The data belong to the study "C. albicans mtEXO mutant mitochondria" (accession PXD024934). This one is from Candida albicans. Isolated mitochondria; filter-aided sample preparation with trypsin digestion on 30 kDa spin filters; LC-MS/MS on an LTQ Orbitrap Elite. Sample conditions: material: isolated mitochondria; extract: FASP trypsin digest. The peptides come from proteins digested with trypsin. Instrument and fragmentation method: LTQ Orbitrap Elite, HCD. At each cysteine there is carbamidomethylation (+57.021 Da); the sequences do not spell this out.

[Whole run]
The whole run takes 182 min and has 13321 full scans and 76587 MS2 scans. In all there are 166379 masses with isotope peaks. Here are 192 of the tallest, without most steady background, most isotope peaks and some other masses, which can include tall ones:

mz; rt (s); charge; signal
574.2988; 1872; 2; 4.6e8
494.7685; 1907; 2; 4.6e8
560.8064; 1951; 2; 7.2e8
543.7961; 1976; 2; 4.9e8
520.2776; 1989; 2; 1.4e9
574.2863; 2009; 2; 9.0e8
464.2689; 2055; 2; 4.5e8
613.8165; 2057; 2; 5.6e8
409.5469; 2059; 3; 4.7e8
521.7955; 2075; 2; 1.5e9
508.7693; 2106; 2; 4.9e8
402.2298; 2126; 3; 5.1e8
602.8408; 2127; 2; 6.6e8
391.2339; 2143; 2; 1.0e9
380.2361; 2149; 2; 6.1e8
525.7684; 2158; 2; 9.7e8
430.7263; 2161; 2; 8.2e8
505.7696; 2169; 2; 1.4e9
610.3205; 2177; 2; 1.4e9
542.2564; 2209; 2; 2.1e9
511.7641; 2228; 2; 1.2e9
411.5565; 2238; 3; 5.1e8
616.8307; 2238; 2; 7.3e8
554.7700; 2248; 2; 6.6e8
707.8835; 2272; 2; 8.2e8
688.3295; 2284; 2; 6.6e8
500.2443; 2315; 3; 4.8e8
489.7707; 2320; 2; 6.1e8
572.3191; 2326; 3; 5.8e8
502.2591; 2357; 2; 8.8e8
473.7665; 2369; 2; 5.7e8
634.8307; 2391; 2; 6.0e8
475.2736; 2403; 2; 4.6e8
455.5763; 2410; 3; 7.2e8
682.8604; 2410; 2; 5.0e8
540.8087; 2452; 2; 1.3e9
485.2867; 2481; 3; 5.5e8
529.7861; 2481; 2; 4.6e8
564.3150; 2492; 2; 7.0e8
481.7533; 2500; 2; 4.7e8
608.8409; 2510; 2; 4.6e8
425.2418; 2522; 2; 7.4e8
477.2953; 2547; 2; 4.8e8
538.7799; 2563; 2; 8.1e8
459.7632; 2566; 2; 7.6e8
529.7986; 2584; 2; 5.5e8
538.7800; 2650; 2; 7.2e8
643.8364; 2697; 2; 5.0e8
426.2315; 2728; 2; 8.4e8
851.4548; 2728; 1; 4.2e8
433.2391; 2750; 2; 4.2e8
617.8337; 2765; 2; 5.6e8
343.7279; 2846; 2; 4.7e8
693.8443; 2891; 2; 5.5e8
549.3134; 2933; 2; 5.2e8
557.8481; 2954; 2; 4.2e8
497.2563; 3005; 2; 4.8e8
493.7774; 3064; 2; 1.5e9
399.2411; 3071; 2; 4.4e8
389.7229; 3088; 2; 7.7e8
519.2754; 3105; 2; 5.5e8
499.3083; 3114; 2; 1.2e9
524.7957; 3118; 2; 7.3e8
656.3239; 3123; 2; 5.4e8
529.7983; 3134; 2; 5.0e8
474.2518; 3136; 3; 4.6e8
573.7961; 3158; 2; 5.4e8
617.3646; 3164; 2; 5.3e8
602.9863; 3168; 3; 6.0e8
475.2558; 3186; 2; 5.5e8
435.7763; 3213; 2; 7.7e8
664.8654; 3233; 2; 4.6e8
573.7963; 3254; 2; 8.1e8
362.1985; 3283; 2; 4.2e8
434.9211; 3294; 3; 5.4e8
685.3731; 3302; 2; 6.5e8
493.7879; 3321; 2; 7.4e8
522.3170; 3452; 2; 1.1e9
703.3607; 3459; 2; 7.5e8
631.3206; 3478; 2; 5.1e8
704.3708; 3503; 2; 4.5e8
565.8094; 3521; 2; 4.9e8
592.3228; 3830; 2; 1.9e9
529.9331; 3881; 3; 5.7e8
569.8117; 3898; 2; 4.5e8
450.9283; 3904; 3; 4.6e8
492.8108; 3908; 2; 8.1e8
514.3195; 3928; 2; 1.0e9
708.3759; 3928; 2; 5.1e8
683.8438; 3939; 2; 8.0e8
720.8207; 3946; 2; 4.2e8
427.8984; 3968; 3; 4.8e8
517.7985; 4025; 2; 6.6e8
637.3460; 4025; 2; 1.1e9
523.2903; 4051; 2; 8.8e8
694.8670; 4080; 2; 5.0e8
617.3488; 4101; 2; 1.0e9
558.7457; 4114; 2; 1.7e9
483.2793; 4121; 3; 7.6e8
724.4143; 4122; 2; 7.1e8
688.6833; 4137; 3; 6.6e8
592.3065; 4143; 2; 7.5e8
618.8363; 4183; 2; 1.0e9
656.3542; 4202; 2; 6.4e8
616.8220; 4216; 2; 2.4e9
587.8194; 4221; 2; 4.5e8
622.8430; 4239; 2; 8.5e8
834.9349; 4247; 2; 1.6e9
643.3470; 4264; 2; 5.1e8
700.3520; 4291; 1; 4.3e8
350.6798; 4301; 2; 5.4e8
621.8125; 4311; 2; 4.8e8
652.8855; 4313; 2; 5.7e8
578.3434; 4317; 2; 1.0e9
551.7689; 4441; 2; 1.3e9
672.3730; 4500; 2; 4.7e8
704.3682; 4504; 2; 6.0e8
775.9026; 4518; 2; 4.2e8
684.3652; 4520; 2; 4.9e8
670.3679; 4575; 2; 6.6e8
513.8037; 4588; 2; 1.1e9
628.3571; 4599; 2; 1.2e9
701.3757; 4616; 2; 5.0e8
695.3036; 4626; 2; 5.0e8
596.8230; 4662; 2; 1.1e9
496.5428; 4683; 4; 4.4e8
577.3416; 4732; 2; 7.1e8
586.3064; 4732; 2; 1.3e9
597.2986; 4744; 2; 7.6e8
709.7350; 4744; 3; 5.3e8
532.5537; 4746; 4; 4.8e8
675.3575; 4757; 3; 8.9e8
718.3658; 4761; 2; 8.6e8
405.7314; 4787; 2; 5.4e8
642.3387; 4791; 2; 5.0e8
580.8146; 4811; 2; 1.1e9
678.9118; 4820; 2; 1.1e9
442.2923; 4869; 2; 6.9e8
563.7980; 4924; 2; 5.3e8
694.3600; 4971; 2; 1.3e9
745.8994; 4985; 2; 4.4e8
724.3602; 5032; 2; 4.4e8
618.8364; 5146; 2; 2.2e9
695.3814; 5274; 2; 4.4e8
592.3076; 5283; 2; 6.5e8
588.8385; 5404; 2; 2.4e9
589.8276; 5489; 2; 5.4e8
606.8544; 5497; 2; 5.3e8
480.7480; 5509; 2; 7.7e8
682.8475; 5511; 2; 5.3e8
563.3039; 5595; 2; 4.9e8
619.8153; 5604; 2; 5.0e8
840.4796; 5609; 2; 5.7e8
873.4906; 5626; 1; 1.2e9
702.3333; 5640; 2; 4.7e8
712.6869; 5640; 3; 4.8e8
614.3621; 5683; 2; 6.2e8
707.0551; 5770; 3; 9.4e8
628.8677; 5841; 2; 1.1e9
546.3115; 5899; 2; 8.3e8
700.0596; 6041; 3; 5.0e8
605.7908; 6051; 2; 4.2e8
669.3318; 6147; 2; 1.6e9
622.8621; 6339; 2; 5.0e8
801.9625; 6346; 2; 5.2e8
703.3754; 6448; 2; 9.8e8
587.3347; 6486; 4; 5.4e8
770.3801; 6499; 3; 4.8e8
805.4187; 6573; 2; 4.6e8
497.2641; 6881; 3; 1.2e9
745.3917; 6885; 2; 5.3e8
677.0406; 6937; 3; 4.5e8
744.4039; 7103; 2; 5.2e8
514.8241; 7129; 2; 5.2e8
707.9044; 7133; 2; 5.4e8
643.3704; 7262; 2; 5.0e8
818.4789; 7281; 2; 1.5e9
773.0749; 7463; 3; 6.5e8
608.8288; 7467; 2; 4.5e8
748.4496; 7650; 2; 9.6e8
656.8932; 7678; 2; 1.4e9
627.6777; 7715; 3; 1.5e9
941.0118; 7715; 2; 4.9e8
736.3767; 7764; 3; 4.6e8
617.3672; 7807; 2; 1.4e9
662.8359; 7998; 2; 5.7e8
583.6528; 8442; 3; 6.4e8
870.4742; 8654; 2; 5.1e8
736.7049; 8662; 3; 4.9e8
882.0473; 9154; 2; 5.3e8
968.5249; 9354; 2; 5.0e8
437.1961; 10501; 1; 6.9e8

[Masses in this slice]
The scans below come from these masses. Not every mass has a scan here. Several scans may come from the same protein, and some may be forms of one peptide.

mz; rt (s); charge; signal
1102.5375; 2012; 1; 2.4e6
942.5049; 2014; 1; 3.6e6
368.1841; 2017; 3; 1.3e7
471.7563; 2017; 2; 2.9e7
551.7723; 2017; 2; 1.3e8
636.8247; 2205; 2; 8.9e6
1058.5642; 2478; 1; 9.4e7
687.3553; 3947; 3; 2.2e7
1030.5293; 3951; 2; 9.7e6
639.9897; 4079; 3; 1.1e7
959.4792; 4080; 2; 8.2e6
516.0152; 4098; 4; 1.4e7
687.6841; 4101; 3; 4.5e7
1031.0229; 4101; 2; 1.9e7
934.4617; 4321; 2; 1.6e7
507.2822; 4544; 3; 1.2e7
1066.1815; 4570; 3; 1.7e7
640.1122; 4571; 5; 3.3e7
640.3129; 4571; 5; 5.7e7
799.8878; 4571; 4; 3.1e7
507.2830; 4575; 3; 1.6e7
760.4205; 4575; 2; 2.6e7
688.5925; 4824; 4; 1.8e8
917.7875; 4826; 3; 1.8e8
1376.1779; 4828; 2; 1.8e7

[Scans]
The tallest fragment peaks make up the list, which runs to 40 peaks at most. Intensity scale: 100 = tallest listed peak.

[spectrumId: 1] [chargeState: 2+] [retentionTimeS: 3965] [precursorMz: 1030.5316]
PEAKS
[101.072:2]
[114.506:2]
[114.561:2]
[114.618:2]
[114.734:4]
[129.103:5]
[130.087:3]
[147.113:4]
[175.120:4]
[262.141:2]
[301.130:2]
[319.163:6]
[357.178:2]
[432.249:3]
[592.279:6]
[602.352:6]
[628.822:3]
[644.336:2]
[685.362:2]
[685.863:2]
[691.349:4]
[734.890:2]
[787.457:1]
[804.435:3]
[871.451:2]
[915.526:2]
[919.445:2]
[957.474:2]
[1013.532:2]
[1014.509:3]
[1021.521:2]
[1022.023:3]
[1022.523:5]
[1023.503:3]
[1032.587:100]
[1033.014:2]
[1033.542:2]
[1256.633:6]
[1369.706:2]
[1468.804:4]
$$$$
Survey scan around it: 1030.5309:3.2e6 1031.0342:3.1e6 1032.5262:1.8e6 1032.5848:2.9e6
Annotated peaks: 147.113 is y1+ +K, 262.141 is y2+ +D, 319.163 is y3+ +G, 432.249 is y4+ +I, 592.279 is y5+ +C, 691.349 is y6+ +V, 804.435 is y7+ +I, 919.445 is y8+ +D, 644.336 is b5+, 871.451 is b7+ +LN, 1256.633 is b11+, 628.822 is b11++, 1369.706 is b12+ +I, 685.362 is b12++, 1468.804 is b13+ +V, 734.890 is b13++, 957.474 is b17++, 129.103 is y1-H2O+, 130.087 is y1-NH3+, 1021.521 is precursor-H2O++, 1022.023 is precursor-NH3++, 357.178 is internal-ELN, 685.863 is b12++ 13C, 1022.523 is precursor-NH3++ 13C
Ranking:
1. KRTEELNGNVDIVCIGDK (confidence 0.99)

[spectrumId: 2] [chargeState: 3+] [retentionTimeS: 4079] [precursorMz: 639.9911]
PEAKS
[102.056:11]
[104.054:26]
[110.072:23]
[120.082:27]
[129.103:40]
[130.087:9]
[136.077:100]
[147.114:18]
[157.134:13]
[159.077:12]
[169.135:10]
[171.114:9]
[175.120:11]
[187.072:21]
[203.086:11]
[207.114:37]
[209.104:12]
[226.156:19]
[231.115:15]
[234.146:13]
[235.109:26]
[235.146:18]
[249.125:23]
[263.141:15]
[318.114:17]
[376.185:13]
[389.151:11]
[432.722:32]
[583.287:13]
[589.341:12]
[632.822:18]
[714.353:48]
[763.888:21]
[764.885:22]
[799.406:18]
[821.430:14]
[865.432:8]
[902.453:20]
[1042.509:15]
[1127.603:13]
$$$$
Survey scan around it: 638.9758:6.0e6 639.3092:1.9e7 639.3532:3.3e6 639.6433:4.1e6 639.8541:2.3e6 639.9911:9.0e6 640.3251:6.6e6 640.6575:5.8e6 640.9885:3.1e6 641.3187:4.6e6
Annotated peaks: 147.114 is y1+ +K, 234.146 is y2+ +S, 902.453 is y8+, 1127.603 is y10+ +PK, 764.885 is y14++, 821.430 is y15++ +L, 129.103 is y1-H2O+, 130.087 is y1-NH3+, 209.104 is y4-NH3++, 102.056 is a1+, 249.125 is a2+, 120.082 is imm. F
Ranking:
1. EFLSNAEPKPIEEEASK (confidence 0.90)

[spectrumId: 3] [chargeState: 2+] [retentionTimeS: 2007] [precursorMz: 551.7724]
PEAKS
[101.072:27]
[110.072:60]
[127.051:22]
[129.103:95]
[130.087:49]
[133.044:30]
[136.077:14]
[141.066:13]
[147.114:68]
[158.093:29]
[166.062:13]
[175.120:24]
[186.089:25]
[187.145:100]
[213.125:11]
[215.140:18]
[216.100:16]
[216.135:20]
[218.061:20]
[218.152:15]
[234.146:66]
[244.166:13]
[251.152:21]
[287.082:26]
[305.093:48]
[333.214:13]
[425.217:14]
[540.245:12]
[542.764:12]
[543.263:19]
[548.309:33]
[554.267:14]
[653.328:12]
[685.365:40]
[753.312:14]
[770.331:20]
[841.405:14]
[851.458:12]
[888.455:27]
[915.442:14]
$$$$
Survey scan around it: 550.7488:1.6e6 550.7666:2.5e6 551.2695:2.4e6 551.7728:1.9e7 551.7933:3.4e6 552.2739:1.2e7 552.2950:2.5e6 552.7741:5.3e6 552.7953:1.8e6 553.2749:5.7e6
Annotated peaks: 147.114 is y1+ +K, 234.146 is y2+ +S, 333.214 is y3+ +V, 548.309 is y5+ +SQ, 685.365 is y6+ +H, 218.061 is b2+ +CG, 305.093 is b3+ +S, 770.331 is b7+, 129.103 is y1-H2O+, 130.087 is y1-NH3+, 216.135 is y2-H2O+, 287.082 is b3-H2O+, 133.044 is a1+, 542.764 is precursor-H2O++, 543.263 is precursor-NH3++, 216.100 is internal-SQ, 251.152 is internal-IH, 425.217 is internal-SIHS, 101.072 is imm. Q, 110.072 is imm. H
Ranking:
1. CGSIHSQVSK (confidence 0.99)

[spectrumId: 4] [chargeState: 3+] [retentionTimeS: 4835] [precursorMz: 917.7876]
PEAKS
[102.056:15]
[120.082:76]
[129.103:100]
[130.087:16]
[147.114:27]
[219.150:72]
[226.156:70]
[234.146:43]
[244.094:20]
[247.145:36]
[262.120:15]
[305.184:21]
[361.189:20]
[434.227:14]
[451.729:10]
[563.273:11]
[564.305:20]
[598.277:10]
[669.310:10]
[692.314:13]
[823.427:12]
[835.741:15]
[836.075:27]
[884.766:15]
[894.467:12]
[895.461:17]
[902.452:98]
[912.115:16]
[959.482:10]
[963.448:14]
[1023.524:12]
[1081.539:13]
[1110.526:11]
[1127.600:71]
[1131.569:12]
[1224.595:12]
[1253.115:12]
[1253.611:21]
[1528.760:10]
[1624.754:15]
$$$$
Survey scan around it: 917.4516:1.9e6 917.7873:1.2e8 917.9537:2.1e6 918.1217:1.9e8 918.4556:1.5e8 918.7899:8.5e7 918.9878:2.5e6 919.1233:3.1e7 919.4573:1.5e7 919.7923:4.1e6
Compared with scan 2, this peptide measures about 833.39 Da heavier. Shared peaks include that scan's y1+, y2+, y8+ and y10+.
Annotated peaks: 147.114 is y1+ +K, 234.146 is y2+ +S, 305.184 is y3+ +A, 434.227 is y4+ +E, 563.273 is y5+ +E, 692.314 is y6+ +E, 902.452 is y8+ +PI, 451.729 is y8++, 1127.600 is y10+ +PK, 564.305 is y10++, 1528.760 is y14+, 959.482 is y17++ +EFL, 1023.524 is y18++ +K, 1131.569 is y20++ +TD, 1253.115 is y22++ +NE, 835.741 is y22+++, 884.766 is y23+++ +F, 247.145 is b2+ +VF, 361.189 is b3+ +N, 963.448 is b8+, 1110.526 is b9+ +F, 1624.754 is b14+, 129.103 is y1-H2O+, 130.087 is y1-NH3+, 219.150 is a2+, 912.115 is precursor-NH3+++, 226.156 is internal-PK, 244.094 is internal-NE, 262.120 is internal-FN, 598.277 is internal-PIEEE, 669.310 is internal-PIEEEA, 102.056 is imm. E, 120.082 is imm. F, 836.075 is y22+++ 13C, 1253.611 is y22++ 13C
Ranking:
1. VFNETDKEFLSNAEPKPIEEEASK (confidence 0.99)

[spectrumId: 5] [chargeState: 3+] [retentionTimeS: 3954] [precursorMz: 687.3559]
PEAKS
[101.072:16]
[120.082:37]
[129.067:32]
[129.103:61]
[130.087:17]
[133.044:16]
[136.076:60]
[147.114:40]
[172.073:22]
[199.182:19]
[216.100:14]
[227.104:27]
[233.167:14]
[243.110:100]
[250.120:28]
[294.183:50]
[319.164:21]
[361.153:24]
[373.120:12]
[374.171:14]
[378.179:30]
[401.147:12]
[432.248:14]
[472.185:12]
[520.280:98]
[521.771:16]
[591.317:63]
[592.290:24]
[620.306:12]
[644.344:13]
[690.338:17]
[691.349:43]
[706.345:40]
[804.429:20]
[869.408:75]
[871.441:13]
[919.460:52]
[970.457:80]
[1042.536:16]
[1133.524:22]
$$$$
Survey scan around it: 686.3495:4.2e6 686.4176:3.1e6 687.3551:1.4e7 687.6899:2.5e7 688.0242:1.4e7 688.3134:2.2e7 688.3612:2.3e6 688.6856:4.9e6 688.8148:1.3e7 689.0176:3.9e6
The same neutral mass as scan 1, at another charge and at about the same time. The peaks in common include scan 1's b5+, y1+, y3+, y4+, y6+, y7+ and y8+.
Annotated peaks: 147.114 is y1+ +K, 319.164 is y3+ +GD, 432.248 is y4+ +I, 691.349 is y6+ +VC, 804.429 is y7+ +I, 919.460 is y8+ +D, 644.344 is b5+, 1042.536 is b9+, 521.771 is b9++, 129.103 is y1-H2O+, 130.087 is y1-NH3+, 620.306 is b11-NH3++, 133.044 is imm. C(cam)
Ranking:
1. KRTEELNGNVDIVCIGDK (confidence 0.90)
Further peaks fit a co-eluting peptide: AGNYTYDAPEFK [z=2] - 129.067 is b2+, 243.110 is b3+, 294.183 is y2+, 520.280 is y4+, 591.317 is y5+, 706.345 is y6+, 869.408 is y7+, 970.457 is y8+, 1133.524 is y9+

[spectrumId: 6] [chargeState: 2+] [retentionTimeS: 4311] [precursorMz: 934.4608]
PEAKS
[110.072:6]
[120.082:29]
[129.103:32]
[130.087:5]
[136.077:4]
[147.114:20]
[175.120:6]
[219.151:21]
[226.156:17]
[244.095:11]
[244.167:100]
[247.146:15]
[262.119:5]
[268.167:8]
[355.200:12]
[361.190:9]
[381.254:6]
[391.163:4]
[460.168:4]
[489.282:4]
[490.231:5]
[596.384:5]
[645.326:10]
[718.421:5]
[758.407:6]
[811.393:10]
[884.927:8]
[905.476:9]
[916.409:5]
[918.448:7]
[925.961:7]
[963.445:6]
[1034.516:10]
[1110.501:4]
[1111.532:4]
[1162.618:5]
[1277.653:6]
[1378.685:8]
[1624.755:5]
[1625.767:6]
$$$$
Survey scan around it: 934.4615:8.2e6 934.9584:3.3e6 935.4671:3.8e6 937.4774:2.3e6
Relative to scan 4, this peptide measures about 883.43 Da lighter. The peaks in common include scan 4's b2+, b3+, b8+, b14+ and y1+. Shifted by that mass, divided by the ion's charge: scan 4's y10+ to 244.167 (y2+ here), y14+ to 645.326 (y6+ here), y22++ to 811.393 (y14++ here).
Annotated peaks: 147.114 is y1+ +K, 244.167 is y2+ +P, 645.326 is y6+, 758.407 is y7+ +L, 905.476 is y8+ +F, 1034.516 is y9+ +E, 1162.618 is y10+ +K, 1277.653 is y11+ +D, 1378.685 is y12+ +T, 811.393 is y14++ +NE, 884.927 is y15++ +F, 247.146 is b2+ +VF, 361.190 is b3+ +N, 490.231 is b4+ +E, 963.445 is b8+, 1110.501 is b9+ +F, 1624.755 is b14+, 129.103 is y1-H2O+, 130.087 is y1-NH3+, 226.156 is y2-H2O+, 355.200 is y3-H2O+, 219.151 is a2+, 925.961 is precursor-NH3++, 244.095 is internal-NE, 262.119 is internal-FN, 391.163 is internal-FNE, 460.168 is internal-NETD, 120.082 is imm. F, 1625.767 is b14+ 13C
Ranking:
1. VFNETDKEFLSNAEPK (confidence 0.99)

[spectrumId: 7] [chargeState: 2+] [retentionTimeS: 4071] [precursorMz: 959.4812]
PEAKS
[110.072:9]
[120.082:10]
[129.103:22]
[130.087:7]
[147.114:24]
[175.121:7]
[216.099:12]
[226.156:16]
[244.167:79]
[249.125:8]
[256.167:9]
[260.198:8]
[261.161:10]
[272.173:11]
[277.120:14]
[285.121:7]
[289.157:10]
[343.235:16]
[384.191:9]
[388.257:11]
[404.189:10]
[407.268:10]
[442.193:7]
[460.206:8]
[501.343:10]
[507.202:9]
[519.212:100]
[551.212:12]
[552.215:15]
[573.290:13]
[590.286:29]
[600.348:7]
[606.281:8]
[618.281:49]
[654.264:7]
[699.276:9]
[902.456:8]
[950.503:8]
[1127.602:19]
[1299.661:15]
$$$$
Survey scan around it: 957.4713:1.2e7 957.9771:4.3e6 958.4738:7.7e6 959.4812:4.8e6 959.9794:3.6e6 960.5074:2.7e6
Same neutral mass as scan 2, at another charge and at about the same time. The peaks in common include scan 2's y1+, y8+ and y10+.
Annotated peaks: 147.114 is y1+ +K, 902.456 is y8+, 1127.602 is y10+ +PK, 277.120 is b2+ +EF, 129.103 is y1-H2O+, 130.087 is y1-NH3+, 249.125 is a2+, 120.082 is imm. F
Ranking:
1. EFLSNAEPKPIEEEASK (confidence 0.90)

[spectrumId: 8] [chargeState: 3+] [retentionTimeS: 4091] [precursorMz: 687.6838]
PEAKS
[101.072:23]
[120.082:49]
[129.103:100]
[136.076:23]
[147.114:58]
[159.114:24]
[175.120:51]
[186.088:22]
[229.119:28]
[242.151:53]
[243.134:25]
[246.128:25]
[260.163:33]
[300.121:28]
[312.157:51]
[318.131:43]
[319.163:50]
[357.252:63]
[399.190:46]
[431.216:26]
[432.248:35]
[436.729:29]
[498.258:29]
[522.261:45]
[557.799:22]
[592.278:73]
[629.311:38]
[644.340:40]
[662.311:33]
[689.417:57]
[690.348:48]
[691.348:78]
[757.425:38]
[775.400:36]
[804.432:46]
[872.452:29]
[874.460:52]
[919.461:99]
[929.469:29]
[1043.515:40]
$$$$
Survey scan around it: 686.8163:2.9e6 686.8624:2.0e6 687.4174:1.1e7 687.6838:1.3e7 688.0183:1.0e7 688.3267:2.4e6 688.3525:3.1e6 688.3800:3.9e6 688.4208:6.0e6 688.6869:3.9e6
Relative to scan 1, the neutral mass is about 0.98 Da heavier. The peaks in common include scan 1's b5+, y1+, y3+, y4+, y5+, y6+, y7+ and y8+. Shifted by that mass, divided by the ion's charge: scan 1's b7+ to 872.452, b11++ to 629.311.
Annotated peaks: 147.114 is y1+ +K, 319.163 is y3+ +GD, 432.248 is y4+ +I, 592.278 is y5+ +C, 691.348 is y6+ +V, 804.432 is y7+ +I, 919.461 is y8+ +D, 644.340 is b5+, 757.425 is b6+ +L, 872.452 is b7+ +N[Deamidated], 436.729 is b7++, 929.469 is b8+ +G, 1043.515 is b9+ +N, 522.261 is b9++, 629.311 is b11++ +VD, 129.103 is y1-H2O+, 229.119 is internal-LN[Deamidated], 243.134 is internal-EL
Ranking:
1. KRTEELN[Deamidated]GNVDIVCIGDK (confidence 0.99)

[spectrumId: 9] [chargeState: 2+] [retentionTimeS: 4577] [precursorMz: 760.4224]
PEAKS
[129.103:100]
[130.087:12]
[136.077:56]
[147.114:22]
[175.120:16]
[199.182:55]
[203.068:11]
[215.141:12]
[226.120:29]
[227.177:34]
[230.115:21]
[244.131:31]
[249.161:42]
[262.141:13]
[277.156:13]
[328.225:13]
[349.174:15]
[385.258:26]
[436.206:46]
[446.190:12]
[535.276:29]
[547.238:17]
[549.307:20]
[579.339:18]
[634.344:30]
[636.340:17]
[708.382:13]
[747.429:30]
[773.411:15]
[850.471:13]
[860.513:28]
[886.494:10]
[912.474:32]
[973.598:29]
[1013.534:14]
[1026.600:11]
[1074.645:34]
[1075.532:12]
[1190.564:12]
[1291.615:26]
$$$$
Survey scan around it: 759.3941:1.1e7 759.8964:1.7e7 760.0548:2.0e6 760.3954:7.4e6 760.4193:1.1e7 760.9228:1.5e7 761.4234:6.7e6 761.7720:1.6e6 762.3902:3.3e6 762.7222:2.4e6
Annotated peaks: 147.114 is y1+ +K, 262.141 is y2+ +D, 349.174 is y3+ +S, 436.206 is y4+ +S, 535.276 is y5+ +V, 634.344 is y6+ +V, 747.429 is y7+ +I, 860.513 is y8+ +L, 973.598 is y9+ +L, 1074.645 is y10+ +T, 203.068 is b2+ +SD, 446.190 is b4+ +DK, 547.238 is b5+ +T, 773.411 is b7+ +LL, 886.494 is b8+ +I, 129.103 is y1-H2O+, 130.087 is y1-NH3+, 244.131 is y2-H2O+, 215.141 is internal-TL
Ranking:
1. SDDKTLLIVVSSDK (confidence 0.90)
Further peaks fit a co-eluting peptide: ILTDYGFEGHPLR [z=2] - 175.120 is y1+, 227.177 is b2+, 328.225 is b3+, 385.258 is y3+, 579.339 is y5+, 708.382 is y6+, 912.474 is y8+, 1075.532 is y9+, 1190.564 is y10+, 1291.615 is y11+

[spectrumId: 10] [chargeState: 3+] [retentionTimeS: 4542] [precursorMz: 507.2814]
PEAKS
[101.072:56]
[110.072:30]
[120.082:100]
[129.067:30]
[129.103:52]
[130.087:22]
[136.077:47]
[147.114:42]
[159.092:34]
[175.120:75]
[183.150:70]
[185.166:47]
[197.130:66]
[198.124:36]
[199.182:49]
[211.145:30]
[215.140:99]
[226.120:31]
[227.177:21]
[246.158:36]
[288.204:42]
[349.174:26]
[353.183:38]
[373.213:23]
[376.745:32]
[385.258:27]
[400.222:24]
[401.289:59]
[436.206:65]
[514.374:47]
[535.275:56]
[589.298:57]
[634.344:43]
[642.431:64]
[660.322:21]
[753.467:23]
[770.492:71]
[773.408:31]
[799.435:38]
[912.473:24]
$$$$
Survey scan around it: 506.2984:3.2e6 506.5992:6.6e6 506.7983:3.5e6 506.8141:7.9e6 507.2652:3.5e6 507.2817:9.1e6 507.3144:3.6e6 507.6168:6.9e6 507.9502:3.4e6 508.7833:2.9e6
Same neutral mass as scan 9, in a different charge state. Recurring here: scan 9's b7+, y1+, y3+, y4+, y5+ and y6+.
Annotated peaks: 147.114 is y1+ +K, 349.174 is y3+ +SD, 436.206 is y4+ +S, 535.275 is y5+ +V, 634.344 is y6+ +V, 660.322 is b6+, 773.408 is b7+ +L, 129.103 is y1-H2O+, 130.087 is y1-NH3+
Ranking:
1. SDDKTLLIVVSSDK (confidence 0.99)
Further peaks fit a co-eluting peptide: EIQQILLR [z=2] - 175.120 is y1+, 288.204 is y2+, 401.289 is y3+, 514.374 is y4+, 642.431 is y5+, 770.492 is y6+

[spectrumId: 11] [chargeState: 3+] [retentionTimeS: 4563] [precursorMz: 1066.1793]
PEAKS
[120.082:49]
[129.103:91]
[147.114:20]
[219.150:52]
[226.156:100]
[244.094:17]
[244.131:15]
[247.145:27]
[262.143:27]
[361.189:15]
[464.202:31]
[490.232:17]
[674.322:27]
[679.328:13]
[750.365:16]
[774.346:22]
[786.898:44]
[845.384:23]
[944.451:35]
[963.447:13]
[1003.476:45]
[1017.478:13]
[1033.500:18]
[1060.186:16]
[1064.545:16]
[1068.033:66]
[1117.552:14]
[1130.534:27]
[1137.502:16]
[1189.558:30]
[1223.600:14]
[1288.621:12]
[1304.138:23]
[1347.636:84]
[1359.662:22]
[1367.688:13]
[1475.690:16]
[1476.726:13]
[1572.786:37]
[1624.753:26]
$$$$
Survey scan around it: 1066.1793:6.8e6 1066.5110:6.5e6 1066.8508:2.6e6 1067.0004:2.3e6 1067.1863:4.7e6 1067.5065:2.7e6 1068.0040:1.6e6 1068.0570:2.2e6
Relative to scan 4, this peptide measures about 445.18 Da heavier. The peaks in common include that scan's b2+, b3+, b8+, b14+ and y1+. Shifted by that mass, divided by the ion's charge: that scan's y2+ to 679.328 (y6+ here), y3+ to 750.365 (y7+ here), y6+ to 1137.502 (y10+ here), y8+ to 1347.636 (y12+ here), y8++ to 674.322 (y12++ here).
Annotated peaks: 147.114 is y1+ +K, 262.143 is y2+ +D, 464.202 is y4+ +SD, 679.328 is y6+ +SK, 750.365 is y7+ +A, 1137.502 is y10+ +EEE, 1347.636 is y12+ +PI, 674.322 is y12++, 1572.786 is y14+ +PK, 786.898 is y14++, 1117.552 is y20++, 1475.690 is y26++, 247.145 is b2+ +VF, 361.189 is b3+ +N, 490.232 is b4+ +E, 963.447 is b8+, 1223.600 is b10+ +FL, 1624.753 is b14+, 129.103 is y1-H2O+, 244.131 is y2-H2O+, 219.150 is a2+, 1060.186 is precursor-H2O+++, 226.156 is internal-PK, 244.094 is internal-NE, 120.082 is imm. F
Ranking:
1. VFNETDKEFLSNAEPKPIEEEASKSDDK (confidence 0.90)
Further peaks fit a co-eluting peptide: YSTGDHLAVWPSNSDENIK [z=2] - 774.346 is b7+, 845.384 is b8+, 944.451 is b9+, 1003.476 is y9+, 1130.534 is b10+, 1189.558 is y10+, 1288.621 is y11+, 1359.662 is y12+

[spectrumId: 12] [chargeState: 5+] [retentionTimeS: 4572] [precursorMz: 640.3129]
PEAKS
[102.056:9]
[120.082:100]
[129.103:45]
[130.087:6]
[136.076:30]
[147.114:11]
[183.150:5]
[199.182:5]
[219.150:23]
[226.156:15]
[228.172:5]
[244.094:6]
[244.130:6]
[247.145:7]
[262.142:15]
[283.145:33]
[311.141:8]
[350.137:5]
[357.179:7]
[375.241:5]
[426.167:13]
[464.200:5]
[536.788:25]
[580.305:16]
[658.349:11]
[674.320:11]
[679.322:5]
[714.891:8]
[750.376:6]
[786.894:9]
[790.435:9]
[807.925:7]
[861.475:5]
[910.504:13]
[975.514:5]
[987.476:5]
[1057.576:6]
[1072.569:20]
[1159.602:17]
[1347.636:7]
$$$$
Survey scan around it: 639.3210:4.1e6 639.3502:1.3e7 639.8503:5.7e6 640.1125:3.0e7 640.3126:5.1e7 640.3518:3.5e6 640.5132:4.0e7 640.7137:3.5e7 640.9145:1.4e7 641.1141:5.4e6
Annotated peaks: 147.114 is y1+ +K, 262.142 is y2+ +D, 464.200 is y4+ +SD, 679.322 is y6+ +SK, 1347.636 is y12+, 674.320 is y12++, 786.894 is y14++ +PK, 987.476 is y18++, 247.145 is b2+ +VF, 129.103 is y1-H2O+, 130.087 is y1-NH3+, 244.130 is y2-H2O+, 219.150 is a2+, 102.056 is imm. E, 120.082 is imm. F
Ranking:
1. VFNETDKEFLSNAEPKPIEEEASKSDDK as its M+1 isotope (confidence 0.85)

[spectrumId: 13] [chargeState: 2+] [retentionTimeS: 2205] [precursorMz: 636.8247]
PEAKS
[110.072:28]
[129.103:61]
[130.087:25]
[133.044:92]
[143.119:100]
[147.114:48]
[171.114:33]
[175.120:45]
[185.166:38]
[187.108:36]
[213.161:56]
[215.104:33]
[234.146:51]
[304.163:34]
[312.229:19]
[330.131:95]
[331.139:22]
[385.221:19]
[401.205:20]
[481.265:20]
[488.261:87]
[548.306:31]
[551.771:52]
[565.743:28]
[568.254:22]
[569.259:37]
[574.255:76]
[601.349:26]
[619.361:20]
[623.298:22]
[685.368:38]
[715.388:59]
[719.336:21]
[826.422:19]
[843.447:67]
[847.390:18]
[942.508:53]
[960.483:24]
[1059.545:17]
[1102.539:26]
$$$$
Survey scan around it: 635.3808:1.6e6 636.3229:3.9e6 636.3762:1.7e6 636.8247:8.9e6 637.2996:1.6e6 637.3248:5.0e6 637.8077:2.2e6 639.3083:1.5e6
Compared with scan 3, the neutral mass is about 170.10 Da heavier. Shared peaks include scan 3's y1+, y2+, y5+ and y6+.
Annotated peaks: 147.114 is y1+ +K, 234.146 is y2+ +S, 548.306 is y5+ +SQV, 685.368 is y6+ +H, 942.508 is y9+ +GSI, 1102.539 is y10+ +C, 551.771 is y10++, 171.114 is b2+ +GL, 129.103 is y1-H2O+, 130.087 is y1-NH3+, 143.119 is a2+, 110.072 is imm. H, 133.044 is imm. C(cam)
Ranking:
1. GLCGSIHSQVSK (confidence 0.99)

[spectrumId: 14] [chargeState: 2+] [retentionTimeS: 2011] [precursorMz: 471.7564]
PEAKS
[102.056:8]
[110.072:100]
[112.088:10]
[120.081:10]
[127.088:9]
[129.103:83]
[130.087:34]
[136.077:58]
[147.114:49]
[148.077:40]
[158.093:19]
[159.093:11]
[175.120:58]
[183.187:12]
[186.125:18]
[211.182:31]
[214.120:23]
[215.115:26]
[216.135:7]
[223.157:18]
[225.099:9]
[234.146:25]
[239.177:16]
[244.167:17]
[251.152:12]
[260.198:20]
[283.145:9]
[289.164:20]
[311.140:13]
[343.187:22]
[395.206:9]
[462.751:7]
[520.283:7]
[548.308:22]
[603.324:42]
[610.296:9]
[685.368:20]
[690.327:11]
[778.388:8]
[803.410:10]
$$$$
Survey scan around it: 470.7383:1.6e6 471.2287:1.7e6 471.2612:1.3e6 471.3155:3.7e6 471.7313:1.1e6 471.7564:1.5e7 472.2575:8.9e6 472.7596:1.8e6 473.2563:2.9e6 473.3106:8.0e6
Relative to scan 3, this peptide measures about 160.03 Da lighter. The two peak together, so the shorter may have broken off the longer in the ion source. Recurring here: scan 3's y1+, y2+, y5+ and y6+. Shifted by that mass: that scan's b7+ to 610.296 (b6+ here).
Annotated peaks: 147.114 is y1+ +K, 234.146 is y2+ +S, 548.308 is y5+ +SQV, 685.368 is y6+ +H, 343.187 is y6++, 395.206 is b4+, 610.296 is b6+ +SQ, 129.103 is y1-H2O+, 130.087 is y1-NH3+, 216.135 is y2-H2O+, 778.388 is b8-H2O+, 462.751 is precursor-H2O++, 110.072 is imm. H
Ranking:
1. GSIHSQVSK (confidence 0.99)

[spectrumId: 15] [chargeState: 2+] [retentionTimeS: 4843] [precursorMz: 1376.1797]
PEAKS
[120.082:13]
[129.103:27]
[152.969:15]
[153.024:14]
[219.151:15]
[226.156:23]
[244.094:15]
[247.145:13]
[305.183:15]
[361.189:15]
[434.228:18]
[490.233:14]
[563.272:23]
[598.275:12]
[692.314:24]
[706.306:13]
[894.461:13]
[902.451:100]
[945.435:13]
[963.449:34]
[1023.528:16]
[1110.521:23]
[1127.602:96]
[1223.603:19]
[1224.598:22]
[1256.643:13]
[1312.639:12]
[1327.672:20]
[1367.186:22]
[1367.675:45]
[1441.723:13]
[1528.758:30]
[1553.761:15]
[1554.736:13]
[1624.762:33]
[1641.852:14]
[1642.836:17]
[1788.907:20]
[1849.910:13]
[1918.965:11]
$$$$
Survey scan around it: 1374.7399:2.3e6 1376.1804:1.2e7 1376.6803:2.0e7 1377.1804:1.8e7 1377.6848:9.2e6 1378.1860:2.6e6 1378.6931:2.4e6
Same neutral mass as scan 4, at another charge and at about the same time. Recurring here: that scan's y3+, y4+, y5+, y6+, y8+, y10+, y14+ and y18++.
Annotated peaks: 305.183 is y3+ +ASK, 434.228 is y4+ +E, 563.272 is y5+ +E, 692.314 is y6+ +E, 902.451 is y8+ +PI, 1127.602 is y10+ +PK, 1256.643 is y11+ +E, 1327.672 is y12+ +A, 1441.723 is y13+ +N, 1528.758 is y14+ +S, 1641.852 is y15+ +L, 1788.907 is y16+ +F, 1023.528 is y18++ +KE, 247.145 is b2+ +VF, 361.189 is b3+ +N, 490.233 is b4+ +E, 706.306 is b6+ +TD, 963.449 is b8+ +KE, 1110.521 is b9+ +F, 1223.603 is b10+ +L, 1624.762 is b14+, 1849.910 is b16+ +PK, 129.103 is y1-H2O+, 945.435 is b8-H2O+, 219.151 is a2+, 1367.186 is precursor-H2O++, 1367.675 is precursor-NH3++, 226.156 is internal-PK, 244.094 is internal-NE, 598.275 is internal-PIEEE, 120.082 is imm. F, 1224.598 is b10+ 13C
Ranking:
1. VFNETDKEFLSNAEPKPIEEEASK (confidence 0.99)

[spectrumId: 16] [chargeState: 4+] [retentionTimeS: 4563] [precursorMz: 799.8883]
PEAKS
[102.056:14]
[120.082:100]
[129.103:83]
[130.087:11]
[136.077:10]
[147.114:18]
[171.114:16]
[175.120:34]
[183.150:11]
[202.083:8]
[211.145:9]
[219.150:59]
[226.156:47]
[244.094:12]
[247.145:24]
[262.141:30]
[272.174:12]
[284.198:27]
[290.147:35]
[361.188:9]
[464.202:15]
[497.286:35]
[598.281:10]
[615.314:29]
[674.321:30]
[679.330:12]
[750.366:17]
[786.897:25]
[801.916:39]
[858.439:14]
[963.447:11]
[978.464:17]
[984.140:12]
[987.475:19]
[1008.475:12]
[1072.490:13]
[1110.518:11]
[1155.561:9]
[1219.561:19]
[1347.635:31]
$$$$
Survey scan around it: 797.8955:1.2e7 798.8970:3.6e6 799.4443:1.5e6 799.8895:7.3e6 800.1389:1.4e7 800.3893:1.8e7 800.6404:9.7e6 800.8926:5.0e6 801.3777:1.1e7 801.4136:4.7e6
Same neutral mass as scan 11, in a different charge state and at about the same time. Recurring here: that scan's y1+, y2+, y4+, y6+, y7+, y12+, y12++ and y14++.
Annotated peaks: 147.114 is y1+ +K, 262.141 is y2+ +D, 464.202 is y4+ +SD, 679.330 is y6+ +SK, 750.366 is y7+ +A, 1347.635 is y12+, 674.321 is y12++, 786.897 is y14++ +PK, 987.475 is y18++, 984.140 is y26+++, 247.145 is b2+ +VF, 361.188 is b3+ +N, 963.447 is b8+, 1110.518 is b9+ +F, 129.103 is y1-H2O+, 130.087 is y1-NH3+, 978.464 is y18-H2O++, 219.150 is a2+, 183.150 is internal-PI-CO, 202.083 is internal-SN, 211.145 is internal-PI, 226.156 is internal-PK, 244.094 is internal-NE, 102.056 is imm. E, 120.082 is imm. F
Ranking:
1. VFNETDKEFLSNAEPKPIEEEASKSDDK (confidence 0.90)

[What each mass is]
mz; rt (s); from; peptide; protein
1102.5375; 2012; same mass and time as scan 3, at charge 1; CGSIHSQVSK; ATP3
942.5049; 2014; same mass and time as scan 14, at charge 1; GSIHSQVSK; ATP3
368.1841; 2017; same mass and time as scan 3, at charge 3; CGSIHSQVSK; ATP3
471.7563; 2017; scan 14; GSIHSQVSK; ATP3
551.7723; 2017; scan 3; CGSIHSQVSK; ATP3
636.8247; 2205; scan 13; GLCGSIHSQVSK; ATP3
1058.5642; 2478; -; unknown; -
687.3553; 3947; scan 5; KRTEELNGNVDIVCIGDK; ATP3
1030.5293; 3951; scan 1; KRTEELNGNVDIVCIGDK; ATP3
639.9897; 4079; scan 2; EFLSNAEPKPIEEEASK; ATP3
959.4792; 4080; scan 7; EFLSNAEPKPIEEEASK; ATP3
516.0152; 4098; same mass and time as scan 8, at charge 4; KRTEELN[Deamidated]GNVDIVCIGDK; ATP3
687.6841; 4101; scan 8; KRTEELN[Deamidated]GNVDIVCIGDK; ATP3
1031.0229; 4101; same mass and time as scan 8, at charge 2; KRTEELN[Deamidated]GNVDIVCIGDK; ATP3
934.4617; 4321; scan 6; VFNETDKEFLSNAEPK; ATP3
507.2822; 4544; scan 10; SDDKTLLIVVSSDK; ATP3
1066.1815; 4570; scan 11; VFNETDKEFLSNAEPKPIEEEASKSDDK; ATP3
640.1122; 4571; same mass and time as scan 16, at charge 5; VFNETDKEFLSNAEPKPIEEEASKSDDK; ATP3
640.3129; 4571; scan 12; VFNETDKEFLSNAEPKPIEEEASKSDDK as its M+1 isotope; ATP3
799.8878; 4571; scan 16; VFNETDKEFLSNAEPKPIEEEASKSDDK; ATP3
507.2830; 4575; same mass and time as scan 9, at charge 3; SDDKTLLIVVSSDK; ATP3
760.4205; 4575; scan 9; SDDKTLLIVVSSDK; ATP3
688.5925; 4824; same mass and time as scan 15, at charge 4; VFNETDKEFLSNAEPKPIEEEASK; ATP3
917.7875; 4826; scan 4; VFNETDKEFLSNAEPKPIEEEASK; ATP3
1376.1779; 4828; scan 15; VFNETDKEFLSNAEPKPIEEEASK; ATP3

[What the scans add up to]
- Scans 1, 2, 3, 4, 5, 6, 7, 8, 9, 10, 11, 12, 13, 14, 15 and 16: 9 peptides of ATP synthase subunit gamma (ATP3, A0A1D8PRY3). These scans cover residues 63-112 and 116-133 of its 294 residues.